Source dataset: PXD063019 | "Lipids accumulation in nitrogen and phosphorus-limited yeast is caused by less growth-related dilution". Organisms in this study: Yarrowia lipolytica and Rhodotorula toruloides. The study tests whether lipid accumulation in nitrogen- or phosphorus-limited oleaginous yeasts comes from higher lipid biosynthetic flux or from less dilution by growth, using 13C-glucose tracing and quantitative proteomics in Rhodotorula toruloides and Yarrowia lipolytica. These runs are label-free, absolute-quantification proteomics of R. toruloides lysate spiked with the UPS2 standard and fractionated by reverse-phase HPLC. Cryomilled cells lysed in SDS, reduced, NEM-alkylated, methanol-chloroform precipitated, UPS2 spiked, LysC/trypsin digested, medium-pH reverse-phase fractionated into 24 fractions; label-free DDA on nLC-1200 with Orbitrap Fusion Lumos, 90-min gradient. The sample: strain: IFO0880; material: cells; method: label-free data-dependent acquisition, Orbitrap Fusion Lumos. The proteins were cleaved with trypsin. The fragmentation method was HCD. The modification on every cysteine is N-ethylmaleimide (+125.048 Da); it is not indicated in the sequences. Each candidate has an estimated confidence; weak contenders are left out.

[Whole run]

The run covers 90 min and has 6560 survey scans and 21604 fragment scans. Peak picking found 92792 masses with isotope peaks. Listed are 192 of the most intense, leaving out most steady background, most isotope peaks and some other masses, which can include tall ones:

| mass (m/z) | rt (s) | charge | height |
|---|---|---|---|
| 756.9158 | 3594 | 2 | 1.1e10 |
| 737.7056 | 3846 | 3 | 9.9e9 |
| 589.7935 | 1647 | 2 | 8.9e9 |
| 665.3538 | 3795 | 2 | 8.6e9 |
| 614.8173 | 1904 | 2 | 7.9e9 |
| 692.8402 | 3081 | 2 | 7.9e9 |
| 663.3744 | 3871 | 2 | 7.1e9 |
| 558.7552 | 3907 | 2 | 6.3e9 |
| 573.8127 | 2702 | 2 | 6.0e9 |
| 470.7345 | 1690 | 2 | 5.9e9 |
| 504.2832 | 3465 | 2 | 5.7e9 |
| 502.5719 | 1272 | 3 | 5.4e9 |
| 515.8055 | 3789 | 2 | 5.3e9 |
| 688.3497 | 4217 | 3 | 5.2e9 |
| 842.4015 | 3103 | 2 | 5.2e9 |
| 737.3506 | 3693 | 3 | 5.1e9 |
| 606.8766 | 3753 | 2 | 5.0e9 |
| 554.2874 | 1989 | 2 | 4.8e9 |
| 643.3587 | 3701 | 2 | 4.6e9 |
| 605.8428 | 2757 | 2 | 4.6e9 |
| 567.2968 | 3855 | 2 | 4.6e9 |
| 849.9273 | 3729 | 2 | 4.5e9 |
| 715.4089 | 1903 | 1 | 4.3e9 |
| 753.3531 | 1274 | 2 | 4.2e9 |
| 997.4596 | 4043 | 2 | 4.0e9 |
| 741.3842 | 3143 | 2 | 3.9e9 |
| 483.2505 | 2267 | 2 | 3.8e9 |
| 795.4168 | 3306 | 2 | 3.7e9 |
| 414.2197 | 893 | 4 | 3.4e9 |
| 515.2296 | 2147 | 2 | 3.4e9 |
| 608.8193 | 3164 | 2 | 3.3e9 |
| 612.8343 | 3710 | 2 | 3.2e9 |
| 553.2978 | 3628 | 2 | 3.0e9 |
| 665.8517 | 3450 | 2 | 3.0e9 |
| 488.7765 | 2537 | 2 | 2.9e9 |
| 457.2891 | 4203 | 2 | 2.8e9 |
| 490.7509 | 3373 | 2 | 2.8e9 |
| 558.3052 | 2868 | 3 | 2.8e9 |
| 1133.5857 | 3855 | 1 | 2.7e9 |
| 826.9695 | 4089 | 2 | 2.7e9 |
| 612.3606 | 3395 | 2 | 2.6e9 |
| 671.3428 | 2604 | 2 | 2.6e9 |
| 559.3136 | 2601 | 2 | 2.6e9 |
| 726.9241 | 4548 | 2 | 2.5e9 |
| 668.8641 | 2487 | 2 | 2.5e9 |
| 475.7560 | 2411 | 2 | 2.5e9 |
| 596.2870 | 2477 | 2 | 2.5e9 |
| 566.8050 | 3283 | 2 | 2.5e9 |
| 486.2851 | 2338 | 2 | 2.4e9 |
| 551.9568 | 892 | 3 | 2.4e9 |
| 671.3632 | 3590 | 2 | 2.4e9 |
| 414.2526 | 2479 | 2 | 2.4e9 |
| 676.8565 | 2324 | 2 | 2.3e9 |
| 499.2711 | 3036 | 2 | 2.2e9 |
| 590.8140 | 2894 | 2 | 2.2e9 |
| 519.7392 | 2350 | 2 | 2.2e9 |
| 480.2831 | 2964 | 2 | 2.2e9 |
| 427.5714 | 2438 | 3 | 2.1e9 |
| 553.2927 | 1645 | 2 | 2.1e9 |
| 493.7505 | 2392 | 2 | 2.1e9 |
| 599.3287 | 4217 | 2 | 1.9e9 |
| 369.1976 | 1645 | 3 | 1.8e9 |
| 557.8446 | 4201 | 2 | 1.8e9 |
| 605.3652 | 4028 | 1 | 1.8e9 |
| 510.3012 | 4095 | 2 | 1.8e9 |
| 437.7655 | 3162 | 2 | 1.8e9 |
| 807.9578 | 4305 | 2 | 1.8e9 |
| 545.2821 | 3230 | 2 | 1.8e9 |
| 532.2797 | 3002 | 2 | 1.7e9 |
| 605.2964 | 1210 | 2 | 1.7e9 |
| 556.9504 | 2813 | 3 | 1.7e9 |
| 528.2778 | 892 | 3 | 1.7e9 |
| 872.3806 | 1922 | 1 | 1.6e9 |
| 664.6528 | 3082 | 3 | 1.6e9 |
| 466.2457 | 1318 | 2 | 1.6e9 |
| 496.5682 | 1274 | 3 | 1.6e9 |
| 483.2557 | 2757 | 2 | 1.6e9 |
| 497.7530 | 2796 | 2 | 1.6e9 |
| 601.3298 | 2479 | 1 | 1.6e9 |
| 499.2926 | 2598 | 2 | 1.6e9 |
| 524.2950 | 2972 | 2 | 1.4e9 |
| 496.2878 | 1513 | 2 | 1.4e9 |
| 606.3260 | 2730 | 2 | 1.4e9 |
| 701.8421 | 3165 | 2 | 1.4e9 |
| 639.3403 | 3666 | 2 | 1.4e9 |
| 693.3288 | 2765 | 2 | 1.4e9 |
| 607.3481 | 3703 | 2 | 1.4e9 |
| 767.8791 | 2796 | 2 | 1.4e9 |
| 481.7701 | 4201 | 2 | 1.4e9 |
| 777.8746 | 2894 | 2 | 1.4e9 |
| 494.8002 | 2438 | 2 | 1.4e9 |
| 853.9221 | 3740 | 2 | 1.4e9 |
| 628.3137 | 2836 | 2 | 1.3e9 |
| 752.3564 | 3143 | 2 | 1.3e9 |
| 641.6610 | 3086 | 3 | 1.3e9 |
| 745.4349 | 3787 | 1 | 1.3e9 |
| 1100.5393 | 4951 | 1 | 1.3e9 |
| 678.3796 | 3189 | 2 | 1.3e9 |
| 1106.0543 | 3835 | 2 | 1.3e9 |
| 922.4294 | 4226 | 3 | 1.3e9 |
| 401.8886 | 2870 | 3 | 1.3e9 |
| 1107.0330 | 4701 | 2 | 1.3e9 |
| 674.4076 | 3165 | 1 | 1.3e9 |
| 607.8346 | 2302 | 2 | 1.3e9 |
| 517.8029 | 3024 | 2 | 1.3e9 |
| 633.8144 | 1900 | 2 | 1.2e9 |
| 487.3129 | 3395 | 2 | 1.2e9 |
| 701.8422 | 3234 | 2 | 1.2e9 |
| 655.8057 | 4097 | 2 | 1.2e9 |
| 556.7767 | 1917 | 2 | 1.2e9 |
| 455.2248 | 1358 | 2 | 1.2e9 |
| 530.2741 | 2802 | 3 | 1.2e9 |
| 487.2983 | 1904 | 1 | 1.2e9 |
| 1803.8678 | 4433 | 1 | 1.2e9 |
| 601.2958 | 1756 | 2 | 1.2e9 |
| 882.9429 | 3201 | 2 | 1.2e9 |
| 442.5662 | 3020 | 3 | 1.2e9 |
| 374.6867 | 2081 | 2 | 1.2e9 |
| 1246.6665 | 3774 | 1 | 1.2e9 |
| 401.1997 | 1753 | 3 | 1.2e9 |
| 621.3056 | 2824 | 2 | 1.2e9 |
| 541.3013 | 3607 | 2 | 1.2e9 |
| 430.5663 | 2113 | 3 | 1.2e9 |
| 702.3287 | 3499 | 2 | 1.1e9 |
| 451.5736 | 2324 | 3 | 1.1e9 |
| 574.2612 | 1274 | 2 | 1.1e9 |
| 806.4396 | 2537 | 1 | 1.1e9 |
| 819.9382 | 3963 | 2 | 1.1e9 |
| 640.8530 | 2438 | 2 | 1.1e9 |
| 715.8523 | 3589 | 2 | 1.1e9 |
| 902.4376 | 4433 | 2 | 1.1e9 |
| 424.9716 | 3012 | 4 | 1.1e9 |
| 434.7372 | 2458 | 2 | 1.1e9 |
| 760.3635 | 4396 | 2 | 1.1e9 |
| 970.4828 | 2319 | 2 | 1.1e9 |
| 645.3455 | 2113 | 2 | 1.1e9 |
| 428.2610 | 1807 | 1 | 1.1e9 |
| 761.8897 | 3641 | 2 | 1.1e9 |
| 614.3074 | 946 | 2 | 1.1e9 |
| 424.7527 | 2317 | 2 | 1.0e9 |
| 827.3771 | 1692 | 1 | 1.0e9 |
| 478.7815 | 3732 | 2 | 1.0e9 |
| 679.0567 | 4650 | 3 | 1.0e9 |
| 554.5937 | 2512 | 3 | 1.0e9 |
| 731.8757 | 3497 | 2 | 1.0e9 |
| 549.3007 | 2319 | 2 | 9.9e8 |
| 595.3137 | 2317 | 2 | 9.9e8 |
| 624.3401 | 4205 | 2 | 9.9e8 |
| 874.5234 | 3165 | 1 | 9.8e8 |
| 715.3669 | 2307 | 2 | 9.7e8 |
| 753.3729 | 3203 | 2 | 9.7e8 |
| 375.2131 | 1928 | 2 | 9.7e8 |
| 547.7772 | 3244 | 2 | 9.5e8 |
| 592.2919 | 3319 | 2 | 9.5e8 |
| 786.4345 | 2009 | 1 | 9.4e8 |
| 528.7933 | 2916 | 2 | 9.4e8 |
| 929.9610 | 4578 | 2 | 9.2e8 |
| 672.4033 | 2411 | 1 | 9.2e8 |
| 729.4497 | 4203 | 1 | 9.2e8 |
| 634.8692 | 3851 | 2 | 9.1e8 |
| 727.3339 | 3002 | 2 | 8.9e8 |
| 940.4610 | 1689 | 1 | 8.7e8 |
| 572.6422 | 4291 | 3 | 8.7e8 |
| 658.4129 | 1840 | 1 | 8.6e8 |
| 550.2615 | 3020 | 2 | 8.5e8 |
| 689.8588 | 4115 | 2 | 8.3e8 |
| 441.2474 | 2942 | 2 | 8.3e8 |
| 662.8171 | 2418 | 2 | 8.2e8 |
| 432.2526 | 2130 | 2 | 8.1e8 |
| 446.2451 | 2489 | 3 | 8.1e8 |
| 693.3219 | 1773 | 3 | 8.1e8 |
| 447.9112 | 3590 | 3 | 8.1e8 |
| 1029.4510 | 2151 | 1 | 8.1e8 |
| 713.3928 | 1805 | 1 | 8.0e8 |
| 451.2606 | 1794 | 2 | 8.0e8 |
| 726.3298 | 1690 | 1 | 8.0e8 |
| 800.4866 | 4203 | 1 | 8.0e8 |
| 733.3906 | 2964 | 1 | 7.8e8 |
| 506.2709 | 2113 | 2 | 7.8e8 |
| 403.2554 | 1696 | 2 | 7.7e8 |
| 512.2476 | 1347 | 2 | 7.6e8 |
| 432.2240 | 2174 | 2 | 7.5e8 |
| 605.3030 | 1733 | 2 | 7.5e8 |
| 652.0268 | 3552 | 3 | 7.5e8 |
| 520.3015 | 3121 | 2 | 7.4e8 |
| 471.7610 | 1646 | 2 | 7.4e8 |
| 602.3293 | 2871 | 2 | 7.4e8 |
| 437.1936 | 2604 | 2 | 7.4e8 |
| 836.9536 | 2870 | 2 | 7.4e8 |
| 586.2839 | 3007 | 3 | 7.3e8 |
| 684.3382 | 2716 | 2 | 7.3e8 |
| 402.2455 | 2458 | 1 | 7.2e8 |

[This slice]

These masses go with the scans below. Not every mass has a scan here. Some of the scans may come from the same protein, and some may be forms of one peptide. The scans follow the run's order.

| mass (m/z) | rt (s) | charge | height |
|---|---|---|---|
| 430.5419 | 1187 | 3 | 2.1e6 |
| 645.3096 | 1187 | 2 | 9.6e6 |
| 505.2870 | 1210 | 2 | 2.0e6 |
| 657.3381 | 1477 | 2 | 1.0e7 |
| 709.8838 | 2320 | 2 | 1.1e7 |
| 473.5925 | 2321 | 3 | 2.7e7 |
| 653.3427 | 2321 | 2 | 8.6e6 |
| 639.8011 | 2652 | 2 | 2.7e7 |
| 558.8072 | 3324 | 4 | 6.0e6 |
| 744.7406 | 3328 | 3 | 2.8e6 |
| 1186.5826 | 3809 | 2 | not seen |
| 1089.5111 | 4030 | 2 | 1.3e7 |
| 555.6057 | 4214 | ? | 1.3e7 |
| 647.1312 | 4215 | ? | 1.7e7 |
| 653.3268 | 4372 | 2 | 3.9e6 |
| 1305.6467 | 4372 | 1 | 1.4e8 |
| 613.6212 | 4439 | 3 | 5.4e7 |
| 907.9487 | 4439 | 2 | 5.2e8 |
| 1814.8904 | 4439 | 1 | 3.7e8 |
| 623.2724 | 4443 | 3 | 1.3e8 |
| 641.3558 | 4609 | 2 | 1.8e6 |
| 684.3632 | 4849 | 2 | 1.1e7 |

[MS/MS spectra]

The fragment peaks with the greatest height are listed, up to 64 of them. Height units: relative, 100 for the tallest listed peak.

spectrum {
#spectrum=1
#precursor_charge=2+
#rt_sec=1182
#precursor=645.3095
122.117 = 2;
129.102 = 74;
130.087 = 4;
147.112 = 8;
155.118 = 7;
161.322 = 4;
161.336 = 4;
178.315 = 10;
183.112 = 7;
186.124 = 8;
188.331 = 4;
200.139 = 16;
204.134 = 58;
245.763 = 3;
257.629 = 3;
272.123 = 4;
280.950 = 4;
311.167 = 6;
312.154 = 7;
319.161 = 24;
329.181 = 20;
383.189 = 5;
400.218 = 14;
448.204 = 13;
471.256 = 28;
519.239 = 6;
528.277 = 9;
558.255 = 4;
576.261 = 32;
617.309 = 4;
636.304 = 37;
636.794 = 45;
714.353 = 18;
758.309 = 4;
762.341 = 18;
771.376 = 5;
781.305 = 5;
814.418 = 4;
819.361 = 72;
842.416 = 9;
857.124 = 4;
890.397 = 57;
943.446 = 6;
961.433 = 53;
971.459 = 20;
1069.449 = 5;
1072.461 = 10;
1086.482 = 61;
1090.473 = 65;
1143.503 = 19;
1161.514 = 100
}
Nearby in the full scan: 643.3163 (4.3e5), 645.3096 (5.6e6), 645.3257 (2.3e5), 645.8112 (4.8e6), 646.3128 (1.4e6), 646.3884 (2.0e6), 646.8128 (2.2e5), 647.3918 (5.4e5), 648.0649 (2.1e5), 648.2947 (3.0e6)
Peak assignments:
y(12): 1161.514
y(1)-18: 129.102
y(8): 819.361
y(11): 1090.473
b(11): 1086.482
y(2): 204.134
y(9): 890.397
y(10): 961.433
precursor-17^2: 636.794
precursor-18^2: 636.304
y(6): 576.261
b(5): 471.256
y(3): 319.161
b(3): 329.181
b(10): 971.459
b(12): 1143.503
y(7): 762.341
b(7): 714.353
b(2): 200.139
b(4): 400.218
y(4): 448.204
y(11)-18: 1072.461
b(6): 528.277
b(9): 842.416
y(1): 147.112
y(2)-18: 186.124
b(3)-17: 312.154
b(2)-17: 183.112
b(3)-18: 311.167
y(5): 519.239
b(8): 771.376
b(11)-17: 1069.449
b(4)-17: 383.189
a(9): 814.418
internal AEA: 272.123
y(6)-18: 558.255
y(1)-17: 130.087
Proposed sequence: KAEAAGWGAEDGK (confidence 99%)
Protein: BY PROTMAP: gi|472583004|gb|EMS20666.1| Hyaluronan/mRNA-binding protein [Rhodosporidium toruloides NP11] gi|647396661|emb|CDR39100.1| RHTO0S04e01288g1_1 [Rhodosporidium toruloides] (FGENESH: predicted gene_9.307, A0A0K3CKW4)

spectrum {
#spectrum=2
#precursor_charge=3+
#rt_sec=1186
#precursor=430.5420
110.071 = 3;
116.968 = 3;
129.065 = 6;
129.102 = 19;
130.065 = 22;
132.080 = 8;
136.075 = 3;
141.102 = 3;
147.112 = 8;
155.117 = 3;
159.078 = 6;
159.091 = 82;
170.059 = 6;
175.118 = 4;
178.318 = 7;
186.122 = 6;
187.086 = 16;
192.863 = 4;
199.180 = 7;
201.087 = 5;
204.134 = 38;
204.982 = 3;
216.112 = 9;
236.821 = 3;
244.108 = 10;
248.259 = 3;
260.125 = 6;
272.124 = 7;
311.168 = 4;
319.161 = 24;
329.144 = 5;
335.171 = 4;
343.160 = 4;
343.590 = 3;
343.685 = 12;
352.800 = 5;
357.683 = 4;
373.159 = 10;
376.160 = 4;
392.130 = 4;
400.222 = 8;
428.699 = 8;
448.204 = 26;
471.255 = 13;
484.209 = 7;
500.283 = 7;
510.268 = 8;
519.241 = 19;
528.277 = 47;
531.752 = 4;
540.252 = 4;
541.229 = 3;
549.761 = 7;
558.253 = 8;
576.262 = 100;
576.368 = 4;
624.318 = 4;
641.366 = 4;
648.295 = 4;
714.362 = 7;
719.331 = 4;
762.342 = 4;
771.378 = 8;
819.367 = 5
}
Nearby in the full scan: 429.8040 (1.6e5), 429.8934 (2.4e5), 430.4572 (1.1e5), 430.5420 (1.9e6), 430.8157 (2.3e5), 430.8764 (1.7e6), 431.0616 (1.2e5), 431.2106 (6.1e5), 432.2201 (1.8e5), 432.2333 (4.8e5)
Same neutral mass as scan 1, at another charge and at about the same time. Recurring here: that scan's y(1), y(2), y(3), y(4), y(5), y(6), y(7) and y(8).
Peak assignments:
y(6): 576.262
imm W: 159.091
b(6): 528.277
y(2): 204.134
y(4): 448.204
y(3): 319.161
y(5): 519.241
y(1)-18: 129.102
b(5): 471.255
y(7)-17^2: 373.159
internal GW: 244.108
internal GW-28: 216.112
y(1): 147.112
b(6)-18: 510.268
y(6)-18: 558.253
b(8): 771.378
b(4): 400.222
a(6): 500.283
b(7): 714.362
internal AEA: 272.124
y(5)^2: 260.125
y(2)-18: 186.122
internal AG: 129.065
internal AE: 201.087
internal EAAG: 329.144
y(8): 819.367
b(7)^2: 357.683
y(7): 762.342
b(3)-18: 311.168
internal AEAA: 343.160
Proposed sequence: KAEAAGWGAEDGK (confidence 99%)
Protein: BY PROTMAP: gi|472583004|gb|EMS20666.1| Hyaluronan/mRNA-binding protein [Rhodosporidium toruloides NP11] gi|647396661|emb|CDR39100.1| RHTO0S04e01288g1_1 [Rhodosporidium toruloides] (FGENESH: predicted gene_9.307, A0A0K3CKW4)

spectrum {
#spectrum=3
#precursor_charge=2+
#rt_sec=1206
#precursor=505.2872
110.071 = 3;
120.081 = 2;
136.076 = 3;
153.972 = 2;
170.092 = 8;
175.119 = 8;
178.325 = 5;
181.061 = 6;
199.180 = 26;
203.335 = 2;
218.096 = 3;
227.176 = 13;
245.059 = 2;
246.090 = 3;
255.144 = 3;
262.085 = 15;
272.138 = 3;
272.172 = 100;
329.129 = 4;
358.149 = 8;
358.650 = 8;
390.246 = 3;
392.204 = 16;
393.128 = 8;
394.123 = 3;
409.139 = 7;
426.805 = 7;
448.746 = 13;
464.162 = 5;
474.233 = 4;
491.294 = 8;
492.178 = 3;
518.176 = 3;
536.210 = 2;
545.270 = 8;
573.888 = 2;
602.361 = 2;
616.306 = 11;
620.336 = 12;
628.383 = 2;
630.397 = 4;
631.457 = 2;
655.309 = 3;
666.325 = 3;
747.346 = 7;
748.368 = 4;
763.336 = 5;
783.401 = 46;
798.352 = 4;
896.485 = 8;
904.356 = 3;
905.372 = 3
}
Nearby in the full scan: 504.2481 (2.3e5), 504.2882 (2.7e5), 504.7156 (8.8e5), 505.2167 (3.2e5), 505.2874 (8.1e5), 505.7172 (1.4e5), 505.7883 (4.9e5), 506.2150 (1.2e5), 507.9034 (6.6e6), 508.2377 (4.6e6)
Peak assignments:
y(6): 783.401
a(2): 199.180
y(6)^2: 392.204
y(7)^2: 448.746
b(2): 227.176
b(5): 620.336
y(4): 491.294
y(7): 896.485
internal ETSR: 474.233
imm Y: 136.076
Proposed sequence: ILYETSRK (confidence 85%); else another sequence or form (confidence 15%)
Protein: RHTO0S03e02190g1_1 (RHTO0S_03e02190g, A0A061ARS6)

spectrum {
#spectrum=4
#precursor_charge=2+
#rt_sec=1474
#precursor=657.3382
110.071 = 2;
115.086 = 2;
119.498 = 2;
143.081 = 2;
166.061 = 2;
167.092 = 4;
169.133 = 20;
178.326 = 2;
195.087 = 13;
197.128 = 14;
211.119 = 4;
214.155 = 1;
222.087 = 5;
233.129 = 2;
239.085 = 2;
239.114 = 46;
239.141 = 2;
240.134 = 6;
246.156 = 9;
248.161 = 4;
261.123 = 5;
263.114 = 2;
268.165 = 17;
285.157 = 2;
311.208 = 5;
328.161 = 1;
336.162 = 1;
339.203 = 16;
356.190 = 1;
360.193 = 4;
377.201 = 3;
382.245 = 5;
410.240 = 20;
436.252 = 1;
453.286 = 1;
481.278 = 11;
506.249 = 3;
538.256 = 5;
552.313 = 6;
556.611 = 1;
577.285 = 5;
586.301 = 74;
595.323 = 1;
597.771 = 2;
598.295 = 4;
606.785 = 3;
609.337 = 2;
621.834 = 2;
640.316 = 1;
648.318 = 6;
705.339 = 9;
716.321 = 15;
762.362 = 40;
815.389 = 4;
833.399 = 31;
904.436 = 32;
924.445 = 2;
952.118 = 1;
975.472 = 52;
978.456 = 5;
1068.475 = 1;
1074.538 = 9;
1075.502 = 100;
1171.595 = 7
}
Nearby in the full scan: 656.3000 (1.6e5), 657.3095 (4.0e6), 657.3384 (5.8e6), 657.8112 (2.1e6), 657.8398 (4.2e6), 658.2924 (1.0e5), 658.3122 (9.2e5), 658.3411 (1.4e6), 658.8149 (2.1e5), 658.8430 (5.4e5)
Peak assignments:
y(13)^2: 586.301
y(11): 975.472
y(8): 762.362
y(10): 904.436
y(9): 833.399
internal PV-28: 169.133
b(5): 410.240
internal APV: 268.165
b(4): 339.203
internal PV: 197.128
b(6): 481.278
y(12): 1074.538
y(7): 705.339
y(13): 1171.595
b(3): 240.134
b(7): 552.313
y(6): 648.318
y(5): 577.285
a(4): 311.208
a(5): 382.245
y(9)-18: 815.389
y(2): 248.161
y(4): 506.249
y(3): 377.201
a(2): 115.086
b(2): 143.081
b(8): 609.337
Proposed sequence: AAPVAAAGGAAEETK (confidence 99%)
Protein: Large ribosomal subunit protein uL10 (FGENESH: predicted gene_2.252, A0A0K3C9A2)

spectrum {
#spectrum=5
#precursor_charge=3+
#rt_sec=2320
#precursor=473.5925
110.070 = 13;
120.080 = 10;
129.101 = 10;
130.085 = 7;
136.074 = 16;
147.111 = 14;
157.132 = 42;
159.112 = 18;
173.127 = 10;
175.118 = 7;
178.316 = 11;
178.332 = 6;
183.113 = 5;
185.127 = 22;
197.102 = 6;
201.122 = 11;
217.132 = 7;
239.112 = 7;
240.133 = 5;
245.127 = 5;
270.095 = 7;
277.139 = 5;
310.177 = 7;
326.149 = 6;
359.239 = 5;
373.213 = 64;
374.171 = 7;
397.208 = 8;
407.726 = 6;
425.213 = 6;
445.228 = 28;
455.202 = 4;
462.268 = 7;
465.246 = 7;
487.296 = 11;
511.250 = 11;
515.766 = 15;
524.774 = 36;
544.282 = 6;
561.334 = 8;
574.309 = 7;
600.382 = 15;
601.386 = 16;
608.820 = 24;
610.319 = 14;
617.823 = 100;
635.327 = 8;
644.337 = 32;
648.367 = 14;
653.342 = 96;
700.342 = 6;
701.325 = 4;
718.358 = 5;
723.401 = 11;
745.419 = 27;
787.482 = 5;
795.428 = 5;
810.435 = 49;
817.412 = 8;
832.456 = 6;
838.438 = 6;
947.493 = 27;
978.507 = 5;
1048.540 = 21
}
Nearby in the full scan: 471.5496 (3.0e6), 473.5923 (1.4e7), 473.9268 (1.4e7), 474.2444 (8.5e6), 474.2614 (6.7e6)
Peak assignments:
y(11)^2: 617.823
y(12)^2: 653.342
y(7): 810.435
a(2): 157.132
y(9)^2: 524.774
y(12)-18^2: 644.337
y(8): 947.493
y(11)-18^2: 608.820
b(2): 185.127
y(9): 1048.540
imm Y: 136.074
y(9)-18^2: 515.766
y(5): 610.319
y(1): 147.111
imm H: 110.070
y(6): 723.401
y(4): 511.250
internal VT: 201.122
internal VT-28: 173.127
y(1)-18: 129.101
y(3): 397.208
internal TH: 239.112
y(2): 310.177
y(1)-17: 130.085
y(10)^2: 574.309
y(8)-18^2: 465.246
internal SVTH: 425.213
internal VT-18: 183.113
Proposed sequence: LASVTHSLVNSYK (confidence 99%)
Protein: Large ribosomal subunit protein uL10 (FGENESH: predicted gene_2.252, A0A0K3C9A2)

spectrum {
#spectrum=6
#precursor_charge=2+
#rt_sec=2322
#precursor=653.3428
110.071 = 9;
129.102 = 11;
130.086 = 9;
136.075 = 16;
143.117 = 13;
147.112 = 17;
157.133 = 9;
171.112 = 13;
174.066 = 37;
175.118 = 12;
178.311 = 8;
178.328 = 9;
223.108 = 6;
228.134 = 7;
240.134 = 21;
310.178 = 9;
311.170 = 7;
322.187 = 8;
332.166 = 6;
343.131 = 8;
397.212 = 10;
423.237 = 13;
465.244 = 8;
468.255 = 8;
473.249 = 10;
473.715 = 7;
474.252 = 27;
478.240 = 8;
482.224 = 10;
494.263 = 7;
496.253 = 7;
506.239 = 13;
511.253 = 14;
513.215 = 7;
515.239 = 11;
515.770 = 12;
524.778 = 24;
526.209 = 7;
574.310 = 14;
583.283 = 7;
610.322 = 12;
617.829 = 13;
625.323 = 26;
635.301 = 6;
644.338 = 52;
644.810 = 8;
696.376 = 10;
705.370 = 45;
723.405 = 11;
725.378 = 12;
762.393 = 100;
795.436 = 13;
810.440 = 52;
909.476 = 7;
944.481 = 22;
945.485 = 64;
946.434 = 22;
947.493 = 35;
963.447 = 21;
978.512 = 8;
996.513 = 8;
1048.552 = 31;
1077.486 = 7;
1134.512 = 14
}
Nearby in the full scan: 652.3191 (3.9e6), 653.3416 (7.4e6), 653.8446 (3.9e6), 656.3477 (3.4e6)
Relative to scan 5, this peptide measures about 113.08 Da lighter. The two peak together, so the shorter may have broken off the longer in the ion source. Recurring here: scan 5's y(5), y(6), y(7), y(8), y(9), y(9)^2, y(10)^2 and y(11)^2.
Peak assignments:
precursor-18^2: 644.338
y(7): 810.440
y(8): 947.493
y(9): 1048.552
y(8)^2: 474.252
y(9)^2: 524.778
b(3)-18: 240.134
y(1): 147.112
imm Y: 136.075
y(4): 511.253
y(10)^2: 574.310
b(8): 795.436
y(11)^2: 617.829
y(9)-18^2: 515.770
y(5): 610.322
y(6): 723.405
y(1)-18: 129.102
y(3): 397.212
b(7): 696.376
imm H: 110.071
y(2): 310.178
y(1)-17: 130.086
a(5): 468.255
y(8)-18^2: 465.244
b(10)-18: 978.512
b(10): 996.513
b(5)-18: 478.240
b(6): 583.283
b(5): 496.253
b(9): 909.476
Proposed sequence: ASVTHSLVNSYK (confidence 99%)
Protein: Large ribosomal subunit protein uL10 (FGENESH: predicted gene_2.252, A0A0K3C9A2)

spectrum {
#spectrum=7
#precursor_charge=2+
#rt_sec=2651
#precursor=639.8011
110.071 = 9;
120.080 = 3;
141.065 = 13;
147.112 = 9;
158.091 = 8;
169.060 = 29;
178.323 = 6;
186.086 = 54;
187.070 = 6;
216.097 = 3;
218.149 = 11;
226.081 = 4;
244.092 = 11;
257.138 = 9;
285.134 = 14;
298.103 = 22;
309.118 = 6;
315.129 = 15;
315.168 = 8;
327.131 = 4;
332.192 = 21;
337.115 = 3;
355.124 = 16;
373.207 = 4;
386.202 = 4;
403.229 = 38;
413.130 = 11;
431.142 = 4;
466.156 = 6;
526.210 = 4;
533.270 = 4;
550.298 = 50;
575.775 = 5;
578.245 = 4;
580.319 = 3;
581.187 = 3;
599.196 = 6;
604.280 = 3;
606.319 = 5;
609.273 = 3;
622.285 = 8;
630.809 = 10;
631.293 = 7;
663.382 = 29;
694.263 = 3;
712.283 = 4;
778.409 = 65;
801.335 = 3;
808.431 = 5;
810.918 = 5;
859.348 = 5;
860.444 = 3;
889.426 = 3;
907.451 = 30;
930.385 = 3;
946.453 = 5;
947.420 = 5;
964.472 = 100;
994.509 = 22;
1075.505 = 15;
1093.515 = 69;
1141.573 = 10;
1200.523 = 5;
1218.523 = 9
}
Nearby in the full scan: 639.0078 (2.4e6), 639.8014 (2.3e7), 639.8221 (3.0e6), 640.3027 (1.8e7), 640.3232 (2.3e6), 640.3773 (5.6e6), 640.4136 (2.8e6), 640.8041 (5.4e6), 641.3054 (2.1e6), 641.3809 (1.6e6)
Peak assignments:
y(9): 964.472
y(10): 1093.515
y(7): 778.409
b(2): 186.086
y(5): 550.298
y(4): 403.229
y(8): 907.451
b(2)-17: 169.060
y(6): 663.382
b(3)-17: 298.103
y(3): 332.192
b(4)-17: 355.124
b(3): 315.129
y(10)-18: 1075.505
y(2): 218.149
internal NE: 244.092
y(1): 147.112
y(3)-17: 315.168
a(2): 158.091
precursor-17^2: 631.293
internal EG: 187.070
b(6)-17: 599.196
y(9)-18: 946.453
b(8)-17: 859.348
y(4)-17: 386.202
internal NE-18: 226.081
b(7)-17: 712.283
y(5)-17: 533.270
internal EGED: 431.142
b(9)-17: 930.385
y(11)^2: 604.280
internal NE-28: 216.097
imm F: 120.080
Proposed sequence: ANEGEDLFANAK (confidence 99%)
Protein: BY PROTMAP: gi|472583004|gb|EMS20666.1| Hyaluronan/mRNA-binding protein [Rhodosporidium toruloides NP11] gi|647396661|emb|CDR39100.1| RHTO0S04e01288g1_1 [Rhodosporidium toruloides] (FGENESH: predicted gene_9.307, A0A0K3CKW4) (or a close relative)

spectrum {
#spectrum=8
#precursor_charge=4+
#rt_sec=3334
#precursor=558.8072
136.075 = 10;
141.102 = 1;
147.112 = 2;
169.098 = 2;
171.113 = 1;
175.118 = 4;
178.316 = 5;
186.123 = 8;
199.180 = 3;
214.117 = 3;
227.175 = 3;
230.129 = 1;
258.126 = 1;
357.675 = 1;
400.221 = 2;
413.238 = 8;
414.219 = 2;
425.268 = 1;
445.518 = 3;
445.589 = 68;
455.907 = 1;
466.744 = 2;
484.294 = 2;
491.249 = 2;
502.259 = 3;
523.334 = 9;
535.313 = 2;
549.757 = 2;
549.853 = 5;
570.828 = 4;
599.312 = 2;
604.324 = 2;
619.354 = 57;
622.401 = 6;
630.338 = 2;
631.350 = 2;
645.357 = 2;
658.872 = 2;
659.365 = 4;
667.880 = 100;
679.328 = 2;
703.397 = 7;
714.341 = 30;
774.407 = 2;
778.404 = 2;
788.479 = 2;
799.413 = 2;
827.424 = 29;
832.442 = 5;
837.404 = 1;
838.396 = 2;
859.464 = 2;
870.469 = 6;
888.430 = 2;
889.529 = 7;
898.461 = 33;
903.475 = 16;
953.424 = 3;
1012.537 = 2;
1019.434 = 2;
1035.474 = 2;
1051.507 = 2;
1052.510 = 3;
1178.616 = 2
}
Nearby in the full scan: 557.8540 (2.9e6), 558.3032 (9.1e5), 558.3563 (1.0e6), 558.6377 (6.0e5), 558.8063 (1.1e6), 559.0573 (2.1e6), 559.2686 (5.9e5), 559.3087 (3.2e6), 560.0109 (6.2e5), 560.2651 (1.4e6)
Peak assignments:
y(12)^2: 667.880
y(12)^3: 445.589
y(11)^2: 619.354
b(8): 898.461
b(6): 714.341
b(7): 827.424
y(11)^3: 413.238
y(13)^2: 703.397
a(8): 870.469
y(10)^2: 570.828
y(12)-17^2: 659.365
y(1): 175.118
y(17)^4: 466.744
y(12)-18^2: 658.872
b(5): 599.312
internal AP: 169.098
b(7)^2: 414.219
y(9)^2: 535.313
internal AP-28: 141.102
internal AV: 171.113
b(6)^2: 357.675
Proposed sequence: VRIDDDLAPPATQLRPEAVR (confidence 90%)
Protein: RHTO0S03e02190g1_1 (RHTO0S_03e02190g, A0A061ARS6)

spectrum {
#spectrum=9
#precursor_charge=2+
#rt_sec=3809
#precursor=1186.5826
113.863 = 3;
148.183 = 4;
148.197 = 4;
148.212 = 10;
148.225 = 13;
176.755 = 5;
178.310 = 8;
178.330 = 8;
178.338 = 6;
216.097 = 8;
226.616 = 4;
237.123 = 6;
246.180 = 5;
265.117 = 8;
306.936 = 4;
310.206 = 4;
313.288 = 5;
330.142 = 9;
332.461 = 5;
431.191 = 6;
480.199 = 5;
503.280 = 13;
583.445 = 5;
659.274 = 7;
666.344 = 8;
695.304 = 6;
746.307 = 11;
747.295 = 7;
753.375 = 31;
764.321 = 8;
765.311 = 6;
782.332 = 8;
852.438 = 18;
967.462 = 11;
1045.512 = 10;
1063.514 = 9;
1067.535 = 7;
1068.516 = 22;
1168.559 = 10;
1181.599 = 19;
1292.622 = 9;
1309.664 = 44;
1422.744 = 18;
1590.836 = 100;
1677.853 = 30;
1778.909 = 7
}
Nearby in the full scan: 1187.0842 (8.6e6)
Peak assignments:
y(15): 1590.836
y(12): 1309.664
y(7): 753.375
y(16): 1677.853
y(10): 1068.516
y(11): 1181.599
y(8): 852.438
y(13): 1422.744
y(5): 503.280
y(9): 967.462
y(12)-17: 1292.622
b(10): 1063.514
b(7)-18: 764.321
internal SQ: 216.097
b(7): 782.332
b(2): 265.117
y(6): 666.344
y(17): 1778.909
b(7)-17: 765.311
a(2): 237.123
b(6): 695.304
y(2): 246.180
Proposed sequence: TYSQNTSPAIQITN[Deamidated]VSYGAEVK (confidence 99%)
Protein: FK506-binding protein (FGENESH: predicted gene_3.656, A0A0K3C9D8)

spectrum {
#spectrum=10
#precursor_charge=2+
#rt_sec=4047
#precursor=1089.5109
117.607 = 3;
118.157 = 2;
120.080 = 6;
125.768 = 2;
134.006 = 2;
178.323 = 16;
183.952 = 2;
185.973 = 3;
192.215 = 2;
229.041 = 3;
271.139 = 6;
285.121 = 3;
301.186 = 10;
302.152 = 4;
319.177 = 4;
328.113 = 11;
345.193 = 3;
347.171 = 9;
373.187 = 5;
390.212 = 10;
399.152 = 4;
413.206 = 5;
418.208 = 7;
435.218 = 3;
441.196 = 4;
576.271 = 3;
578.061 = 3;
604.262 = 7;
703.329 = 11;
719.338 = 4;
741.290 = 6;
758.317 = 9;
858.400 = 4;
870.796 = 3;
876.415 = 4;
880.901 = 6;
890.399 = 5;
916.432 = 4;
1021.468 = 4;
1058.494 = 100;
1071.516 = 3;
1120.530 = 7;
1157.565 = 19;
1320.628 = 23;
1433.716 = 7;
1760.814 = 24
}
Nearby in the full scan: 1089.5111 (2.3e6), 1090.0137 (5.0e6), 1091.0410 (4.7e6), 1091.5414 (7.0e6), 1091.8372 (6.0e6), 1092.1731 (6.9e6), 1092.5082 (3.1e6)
Peak assignments:
y(11): 1058.494
y(17): 1760.814
y(13): 1320.628
y(12): 1157.565
internal PN[Deamidated]D: 328.113
internal PN[Deamidated]DIYV: 703.329
y(3): 301.186
a(5): 390.212
b(4): 347.171
b(11): 1120.530
b(5): 418.208
internal PN[Deamidated]DIY: 604.262
y(14): 1433.716
y(17)^2: 880.901
imm F: 120.080
y(9): 890.399
y(4)-17: 413.206
internal PN[Deamidated]DI: 441.196
internal APN[Deamidated]D: 399.152
a(4): 319.177
b(9): 858.400
y(18)^2: 916.432
b(10): 1021.468
y(7): 719.338
Proposed sequence: AGAFAPN[Deamidated]DIYVPAGNTGMEPGK (confidence 85%); else another sequence or form (confidence 15%)
Protein: Large ribosomal subunit protein uL10 (FGENESH: predicted gene_2.252, A0A0K3C9A2)

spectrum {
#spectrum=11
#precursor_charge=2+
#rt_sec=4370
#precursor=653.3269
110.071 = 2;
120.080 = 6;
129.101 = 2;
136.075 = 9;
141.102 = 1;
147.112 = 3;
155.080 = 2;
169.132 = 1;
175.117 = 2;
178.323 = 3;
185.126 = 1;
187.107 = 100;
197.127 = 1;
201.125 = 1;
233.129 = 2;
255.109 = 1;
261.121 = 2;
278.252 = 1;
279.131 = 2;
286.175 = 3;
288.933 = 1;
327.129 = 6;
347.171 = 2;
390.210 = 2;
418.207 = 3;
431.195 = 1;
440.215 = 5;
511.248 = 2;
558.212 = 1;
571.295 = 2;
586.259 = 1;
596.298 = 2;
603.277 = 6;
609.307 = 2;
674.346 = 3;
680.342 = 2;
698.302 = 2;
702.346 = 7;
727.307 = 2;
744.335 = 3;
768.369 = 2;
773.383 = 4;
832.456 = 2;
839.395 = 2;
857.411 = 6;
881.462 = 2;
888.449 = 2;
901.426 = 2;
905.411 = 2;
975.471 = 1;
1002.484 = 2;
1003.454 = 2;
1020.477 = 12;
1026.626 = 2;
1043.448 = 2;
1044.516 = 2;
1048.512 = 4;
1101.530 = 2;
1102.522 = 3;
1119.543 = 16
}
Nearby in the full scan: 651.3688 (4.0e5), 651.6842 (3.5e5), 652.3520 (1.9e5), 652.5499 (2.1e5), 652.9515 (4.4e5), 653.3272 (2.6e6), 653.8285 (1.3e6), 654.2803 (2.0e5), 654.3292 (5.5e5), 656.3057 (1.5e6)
Compared with scan 10, the neutral mass is about 872.37 Da lighter. Shared peaks include scan 10's b(4) and b(5). Shifted by that mass: scan 10's y(17) to 888.449 (y(8) here).
Peak assignments:
y(2): 187.107
b(11): 1119.543
b(10): 1020.477
imm Y: 136.075
internal PNDIYV: 702.346
b(9): 857.411
internal PNDIY: 603.277
imm F: 120.080
internal PND: 327.129
internal PNDI: 440.215
y(7)-18: 773.383
b(8): 744.335
b(11)-17: 1102.522
b(5): 418.207
y(3): 286.175
b(4): 347.171
b(9)-18: 839.395
y(8): 888.449
a(5): 390.210
b(10)-17: 1003.454
b(11)-18: 1101.530
b(8)-17: 727.307
internal VP: 197.127
internal VP-28: 169.132
Proposed sequence: AGAFAPNDIYVPA (confidence 99%)
Protein: Large ribosomal subunit protein uL10 (FGENESH: predicted gene_2.252, A0A0K3C9A2)

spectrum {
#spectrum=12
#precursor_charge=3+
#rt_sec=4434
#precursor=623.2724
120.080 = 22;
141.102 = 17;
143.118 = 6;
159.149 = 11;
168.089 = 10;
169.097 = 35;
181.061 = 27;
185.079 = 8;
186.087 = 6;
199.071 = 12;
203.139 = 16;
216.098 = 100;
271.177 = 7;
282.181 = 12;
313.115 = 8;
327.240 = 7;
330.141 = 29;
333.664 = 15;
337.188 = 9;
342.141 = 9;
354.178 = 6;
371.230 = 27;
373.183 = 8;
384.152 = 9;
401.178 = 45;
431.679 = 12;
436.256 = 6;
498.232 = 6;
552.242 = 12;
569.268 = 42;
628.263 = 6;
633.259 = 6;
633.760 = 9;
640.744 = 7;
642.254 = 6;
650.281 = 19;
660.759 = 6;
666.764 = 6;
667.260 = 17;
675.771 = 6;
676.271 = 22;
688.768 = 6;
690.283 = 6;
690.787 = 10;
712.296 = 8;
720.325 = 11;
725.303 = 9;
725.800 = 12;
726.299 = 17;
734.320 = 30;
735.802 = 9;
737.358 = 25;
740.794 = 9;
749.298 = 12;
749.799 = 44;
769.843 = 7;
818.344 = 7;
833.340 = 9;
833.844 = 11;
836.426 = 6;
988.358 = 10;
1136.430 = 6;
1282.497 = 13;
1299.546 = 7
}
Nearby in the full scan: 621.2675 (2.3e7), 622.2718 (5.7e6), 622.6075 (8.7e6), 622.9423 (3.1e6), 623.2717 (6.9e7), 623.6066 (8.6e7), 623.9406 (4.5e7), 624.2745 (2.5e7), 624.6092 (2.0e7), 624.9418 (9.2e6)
Peak assignments:
b(2): 216.098
b(4): 401.178
b(6): 569.268
internal AP: 169.097
b(3): 330.141
y(4): 371.230
b(8): 737.358
imm F: 120.080
internal AP-28: 141.102
y(2): 203.139
b(6)-17: 552.242
b(2)-17: 199.071
internal PAL: 282.181
b(8)-17: 720.325
b(4)-17: 384.152
internal APAP: 337.188
b(3)-17: 313.115
a(4): 373.183
y(13): 1299.546
internal PAPAV: 436.256
b(5): 498.232
b(9): 836.426
internal NA: 186.087
internal NAPA: 354.178
Proposed sequence: SQNAPAPAVTDSSAFPALA, carrying an iron(III) ion in place of three protons (+52.911 Da) at an undetermined site (confidence 90%)
Protein: BY PROTMAP: gi|472583004|gb|EMS20666.1| Hyaluronan/mRNA-binding protein [Rhodosporidium toruloides NP11] gi|647396661|emb|CDR39100.1| RHTO0S04e01288g1_1 [Rhodosporidium toruloides] (FGENESH: predicted gene_9.307, A0A0K3CKW4)

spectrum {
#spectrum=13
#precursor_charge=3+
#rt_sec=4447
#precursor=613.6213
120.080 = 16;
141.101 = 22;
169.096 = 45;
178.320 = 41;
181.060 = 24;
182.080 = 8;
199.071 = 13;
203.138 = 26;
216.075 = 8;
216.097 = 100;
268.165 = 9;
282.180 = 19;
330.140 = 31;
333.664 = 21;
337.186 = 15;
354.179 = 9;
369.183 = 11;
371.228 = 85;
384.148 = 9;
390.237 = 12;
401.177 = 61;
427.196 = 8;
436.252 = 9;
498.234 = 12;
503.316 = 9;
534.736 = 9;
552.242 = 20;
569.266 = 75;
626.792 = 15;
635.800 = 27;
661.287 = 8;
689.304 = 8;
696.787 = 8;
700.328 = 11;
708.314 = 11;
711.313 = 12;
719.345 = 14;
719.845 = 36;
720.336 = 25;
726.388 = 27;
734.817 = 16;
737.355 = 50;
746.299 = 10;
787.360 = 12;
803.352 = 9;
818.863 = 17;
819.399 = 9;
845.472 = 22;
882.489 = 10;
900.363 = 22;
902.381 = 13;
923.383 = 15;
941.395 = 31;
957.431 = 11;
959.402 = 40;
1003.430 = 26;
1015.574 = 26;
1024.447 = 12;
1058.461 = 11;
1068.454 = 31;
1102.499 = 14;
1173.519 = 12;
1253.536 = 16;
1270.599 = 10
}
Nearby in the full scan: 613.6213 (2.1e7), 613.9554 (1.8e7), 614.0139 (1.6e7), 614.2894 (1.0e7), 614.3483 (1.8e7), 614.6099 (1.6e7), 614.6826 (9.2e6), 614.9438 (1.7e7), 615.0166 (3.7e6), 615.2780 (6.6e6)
Peak assignments: none made
Proposed sequence: unassigned

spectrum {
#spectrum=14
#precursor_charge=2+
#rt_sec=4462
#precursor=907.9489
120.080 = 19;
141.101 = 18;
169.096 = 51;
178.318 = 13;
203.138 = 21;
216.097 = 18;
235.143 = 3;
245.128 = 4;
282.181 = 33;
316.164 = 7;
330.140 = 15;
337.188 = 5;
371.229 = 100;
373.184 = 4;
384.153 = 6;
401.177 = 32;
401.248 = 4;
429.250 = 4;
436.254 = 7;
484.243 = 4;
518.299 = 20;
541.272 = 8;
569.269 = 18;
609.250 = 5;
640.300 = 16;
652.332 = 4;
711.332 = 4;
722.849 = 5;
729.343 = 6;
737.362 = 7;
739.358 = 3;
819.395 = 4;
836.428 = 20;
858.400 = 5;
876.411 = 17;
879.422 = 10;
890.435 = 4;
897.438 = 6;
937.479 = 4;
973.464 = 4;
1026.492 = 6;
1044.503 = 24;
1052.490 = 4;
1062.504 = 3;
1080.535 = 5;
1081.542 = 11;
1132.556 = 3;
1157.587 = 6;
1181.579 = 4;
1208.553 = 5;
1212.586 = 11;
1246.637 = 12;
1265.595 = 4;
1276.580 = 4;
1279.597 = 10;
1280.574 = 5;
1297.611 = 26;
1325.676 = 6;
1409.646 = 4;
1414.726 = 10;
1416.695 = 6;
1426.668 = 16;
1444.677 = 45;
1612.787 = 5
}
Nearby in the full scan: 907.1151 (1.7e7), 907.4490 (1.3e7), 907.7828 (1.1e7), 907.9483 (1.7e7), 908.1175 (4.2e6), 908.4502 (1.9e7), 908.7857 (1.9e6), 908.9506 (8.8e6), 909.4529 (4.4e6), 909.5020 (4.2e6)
Against scan 12, this peptide measures about 52.91 Da lighter. Shared peaks include scan 12's b(2), b(3), b(4), b(6), b(8), b(9), y(2) and y(4). Moved by the same mass: that scan's y(13) to 1246.637.
Peak assignments:
y(4): 371.229
internal AP: 169.096
b(15): 1444.677
internal PAL: 282.181
b(4): 401.177
b(14): 1297.611
y(2): 203.138
y(5): 518.299
b(9): 836.428
imm F: 120.080
internal AP-28: 141.101
b(2): 216.097
b(6): 569.269
b(15)-18: 1426.668
b(3): 330.140
y(13): 1246.637
b(14)-18: 1279.597
y(15): 1414.726
a(6): 541.272
b(8): 737.362
internal AFP: 316.164
internal PAPAV: 436.254
b(4)-17: 384.153
b(14)-17: 1280.574
b(13)-18: 1208.553
b(17): 1612.787
internal APAP: 337.188
b(11): 1052.490
internal FP: 245.128
b(10): 937.479
internal PAVTD: 484.243
b(9)-17: 819.395
a(4): 373.184
internal FPAL: 429.250
Proposed sequence: SQNAPAPAVTDSSAFPALA (confidence 99%)
Protein: BY PROTMAP: gi|472583004|gb|EMS20666.1| Hyaluronan/mRNA-binding protein [Rhodosporidium toruloides NP11] gi|647396661|emb|CDR39100.1| RHTO0S04e01288g1_1 [Rhodosporidium toruloides] (FGENESH: predicted gene_9.307, A0A0K3CKW4)

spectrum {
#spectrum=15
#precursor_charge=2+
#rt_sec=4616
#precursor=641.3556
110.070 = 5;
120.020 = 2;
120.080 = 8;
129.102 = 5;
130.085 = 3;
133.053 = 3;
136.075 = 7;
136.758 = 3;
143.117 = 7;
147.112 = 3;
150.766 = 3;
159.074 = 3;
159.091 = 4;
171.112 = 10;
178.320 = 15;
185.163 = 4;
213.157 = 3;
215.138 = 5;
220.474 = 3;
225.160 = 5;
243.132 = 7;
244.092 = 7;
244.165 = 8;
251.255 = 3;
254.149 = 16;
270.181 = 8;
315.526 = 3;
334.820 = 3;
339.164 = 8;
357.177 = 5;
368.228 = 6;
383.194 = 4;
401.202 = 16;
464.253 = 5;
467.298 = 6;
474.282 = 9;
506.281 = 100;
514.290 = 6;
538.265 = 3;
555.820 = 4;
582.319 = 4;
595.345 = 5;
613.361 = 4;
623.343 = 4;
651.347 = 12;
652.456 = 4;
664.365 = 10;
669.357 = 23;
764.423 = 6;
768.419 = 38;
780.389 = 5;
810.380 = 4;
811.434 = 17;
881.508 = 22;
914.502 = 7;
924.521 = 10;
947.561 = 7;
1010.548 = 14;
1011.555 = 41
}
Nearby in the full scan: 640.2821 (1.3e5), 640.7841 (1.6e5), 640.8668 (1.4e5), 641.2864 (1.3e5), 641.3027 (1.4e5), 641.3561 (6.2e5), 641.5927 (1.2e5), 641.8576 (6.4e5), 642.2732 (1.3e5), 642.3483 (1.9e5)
Peak assignments:
y(7): 768.419
y(6): 669.357
y(8): 881.508
b(3)-18: 254.149
b(4): 401.202
y(9): 1010.548
y(6)-18: 651.347
a(3): 244.165
y(3): 368.228
y(4): 467.298
b(5): 514.290
imm H: 110.070
b(6)-18: 595.345
b(6): 613.361
b(4)-18: 383.194
y(5): 582.319
b(2): 159.074
Proposed sequence: GTIEIVSDVHLV (confidence 99%)
Protein: Large ribosomal subunit protein uL10 (FGENESH: predicted gene_2.252, A0A0K3C9A2)

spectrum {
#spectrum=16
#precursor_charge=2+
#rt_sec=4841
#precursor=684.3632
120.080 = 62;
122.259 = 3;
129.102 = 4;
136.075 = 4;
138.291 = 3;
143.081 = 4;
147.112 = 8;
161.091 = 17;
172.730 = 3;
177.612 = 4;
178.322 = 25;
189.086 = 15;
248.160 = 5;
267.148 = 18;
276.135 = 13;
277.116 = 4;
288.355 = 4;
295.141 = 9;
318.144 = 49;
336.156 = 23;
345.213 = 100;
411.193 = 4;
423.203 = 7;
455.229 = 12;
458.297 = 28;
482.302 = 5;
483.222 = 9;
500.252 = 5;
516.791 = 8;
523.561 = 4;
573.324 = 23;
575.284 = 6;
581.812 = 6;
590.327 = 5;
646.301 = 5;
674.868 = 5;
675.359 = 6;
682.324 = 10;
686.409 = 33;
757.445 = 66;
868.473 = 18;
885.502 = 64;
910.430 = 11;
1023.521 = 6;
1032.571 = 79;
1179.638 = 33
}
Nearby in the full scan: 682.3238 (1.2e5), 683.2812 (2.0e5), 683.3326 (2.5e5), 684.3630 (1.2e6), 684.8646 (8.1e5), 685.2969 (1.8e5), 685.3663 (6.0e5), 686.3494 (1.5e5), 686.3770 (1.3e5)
Peak assignments:
y(3): 345.213
y(9): 1032.571
y(7): 757.445
y(8): 885.502
imm F: 120.080
b(3)-18: 318.144
y(10): 1179.638
y(6): 686.409
y(4): 458.297
b(3): 336.156
y(5): 573.324
internal FF-28: 267.148
y(8)-17: 868.473
a(2): 161.091
b(2): 189.086
internal FQ: 276.135
a(4): 455.229
b(8): 910.430
b(6): 682.324
internal FF: 295.141
b(4): 483.222
y(1): 147.112
y(9)^2: 516.791
internal FFQ: 423.203
y(10)-17^2: 581.812
b(9): 1023.521
precursor-18^2: 675.359
y(2): 248.160
y(10)^2: 590.327
y(1)-18: 129.102
Proposed sequence: TSFFQALN[Deamidated]IPTK (confidence 99%)
Protein: Large ribosomal subunit protein uL10 (FGENESH: predicted gene_2.252, A0A0K3C9A2)

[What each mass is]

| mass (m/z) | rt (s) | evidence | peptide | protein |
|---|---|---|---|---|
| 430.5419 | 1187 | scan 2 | KAEAAGWGAEDGK | BY PROTMAP: gi|472583004|gb|EMS20666.1| Hyaluronan/mRNA-binding protein [Rhodosporidium toruloides NP11] gi|647396661|emb|CDR39100.1| RHTO0S04e01288g1_1 [Rhodosporidium toruloides] (A0A0K3CKW4) |
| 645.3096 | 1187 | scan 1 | KAEAAGWGAEDGK | BY PROTMAP: gi|472583004|gb|EMS20666.1| Hyaluronan/mRNA-binding protein [Rhodosporidium toruloides NP11] gi|647396661|emb|CDR39100.1| RHTO0S04e01288g1_1 [Rhodosporidium toruloides] (A0A0K3CKW4) |
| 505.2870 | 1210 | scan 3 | ILYETSRK | RHTO0S03e02190g1_1 (A0A061ARS6) |
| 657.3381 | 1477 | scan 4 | AAPVAAAGGAAEETK | Large ribosomal subunit protein uL10 (A0A0K3C9A2) |
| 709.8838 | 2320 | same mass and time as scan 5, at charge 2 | LASVTHSLVNSYK | Large ribosomal subunit protein uL10 (A0A0K3C9A2) |
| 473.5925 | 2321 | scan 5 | LASVTHSLVNSYK | Large ribosomal subunit protein uL10 (A0A0K3C9A2) |
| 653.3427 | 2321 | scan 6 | ASVTHSLVNSYK | Large ribosomal subunit protein uL10 (A0A0K3C9A2) |
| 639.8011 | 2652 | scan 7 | ANEGEDLFANAK | BY PROTMAP: gi|472583004|gb|EMS20666.1| Hyaluronan/mRNA-binding protein [Rhodosporidium toruloides NP11] gi|647396661|emb|CDR39100.1| RHTO0S04e01288g1_1 [Rhodosporidium toruloides] (A0A0K3CKW4) (or a close relative) |
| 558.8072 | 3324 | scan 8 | VRIDDDLAPPATQLRPEAVR | RHTO0S03e02190g1_1 (A0A061ARS6) |
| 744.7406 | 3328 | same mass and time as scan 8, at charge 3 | VRIDDDLAPPATQLRPEAVR | RHTO0S03e02190g1_1 (A0A061ARS6) |
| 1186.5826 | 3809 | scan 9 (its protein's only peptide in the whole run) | TYSQNTSPAIQITN[Deamidated]VSYGAEVK | FK506-binding protein (A0A0K3C9D8) (rests on one peptide) |
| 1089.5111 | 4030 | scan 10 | AGAFAPN[Deamidated]DIYVPAGNTGMEPGK | Large ribosomal subunit protein uL10 (A0A0K3C9A2) |
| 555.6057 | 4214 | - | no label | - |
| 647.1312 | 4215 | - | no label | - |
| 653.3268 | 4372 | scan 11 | AGAFAPNDIYVPA | Large ribosomal subunit protein uL10 (A0A0K3C9A2) |
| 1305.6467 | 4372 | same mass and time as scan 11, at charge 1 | AGAFAPNDIYVPA | Large ribosomal subunit protein uL10 (A0A0K3C9A2) |
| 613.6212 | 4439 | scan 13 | no label | - |
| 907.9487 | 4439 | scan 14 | SQNAPAPAVTDSSAFPALA | BY PROTMAP: gi|472583004|gb|EMS20666.1| Hyaluronan/mRNA-binding protein [Rhodosporidium toruloides NP11] gi|647396661|emb|CDR39100.1| RHTO0S04e01288g1_1 [Rhodosporidium toruloides] (A0A0K3CKW4) |
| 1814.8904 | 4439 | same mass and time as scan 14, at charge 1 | SQNAPAPAVTDSSAFPALA | BY PROTMAP: gi|472583004|gb|EMS20666.1| Hyaluronan/mRNA-binding protein [Rhodosporidium toruloides NP11] gi|647396661|emb|CDR39100.1| RHTO0S04e01288g1_1 [Rhodosporidium toruloides] (A0A0K3CKW4) |
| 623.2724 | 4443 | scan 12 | SQNAPAPAVTDSSAFPALA with an iron(III) ion in place of three protons (+52.911 Da) (unlocalised) | BY PROTMAP: gi|472583004|gb|EMS20666.1| Hyaluronan/mRNA-binding protein [Rhodosporidium toruloides NP11] gi|647396661|emb|CDR39100.1| RHTO0S04e01288g1_1 [Rhodosporidium toruloides] (A0A0K3CKW4) |
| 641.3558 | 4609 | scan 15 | GTIEIVSDVHLV | Large ribosomal subunit protein uL10 (A0A0K3C9A2) |
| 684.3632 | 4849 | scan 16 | TSFFQALN[Deamidated]IPTK | Large ribosomal subunit protein uL10 (A0A0K3C9A2) |

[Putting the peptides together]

- Scans 1, 2, 7, 12 and 14: 3 peptides of BY PROTMAP: gi|472583004|gb|EMS20666.1| Hyaluronan/mRNA-binding protein [Rhodosporidium toruloides NP11] gi|647396661|emb|CDR39100.1| RHTO0S04e01288g1_1 [Rhodosporidium toruloides] (FGENESH: predicted gene_9.307, A0A0K3CKW4). These scans cover residues 137-149, 213-224 and 308-326 of its 326 residues. 1 of the peptides could also come from a close relative.
- Scans 3 and 8: 2 peptides of RHTO0S03e02190g1_1 (RHTO0S_03e02190g, A0A061ARS6). These scans cover residues 390-417 of its 1215 residues.
- Scans 4, 5, 6, 10, 11, 15 and 16: 7 peptides of Large ribosomal subunit protein uL10 (FGENESH: predicted gene_2.252, A0A0K3C9A2). These scans cover residues 111-144, 148-159, 232-244 and 276-290 of its 347 residues.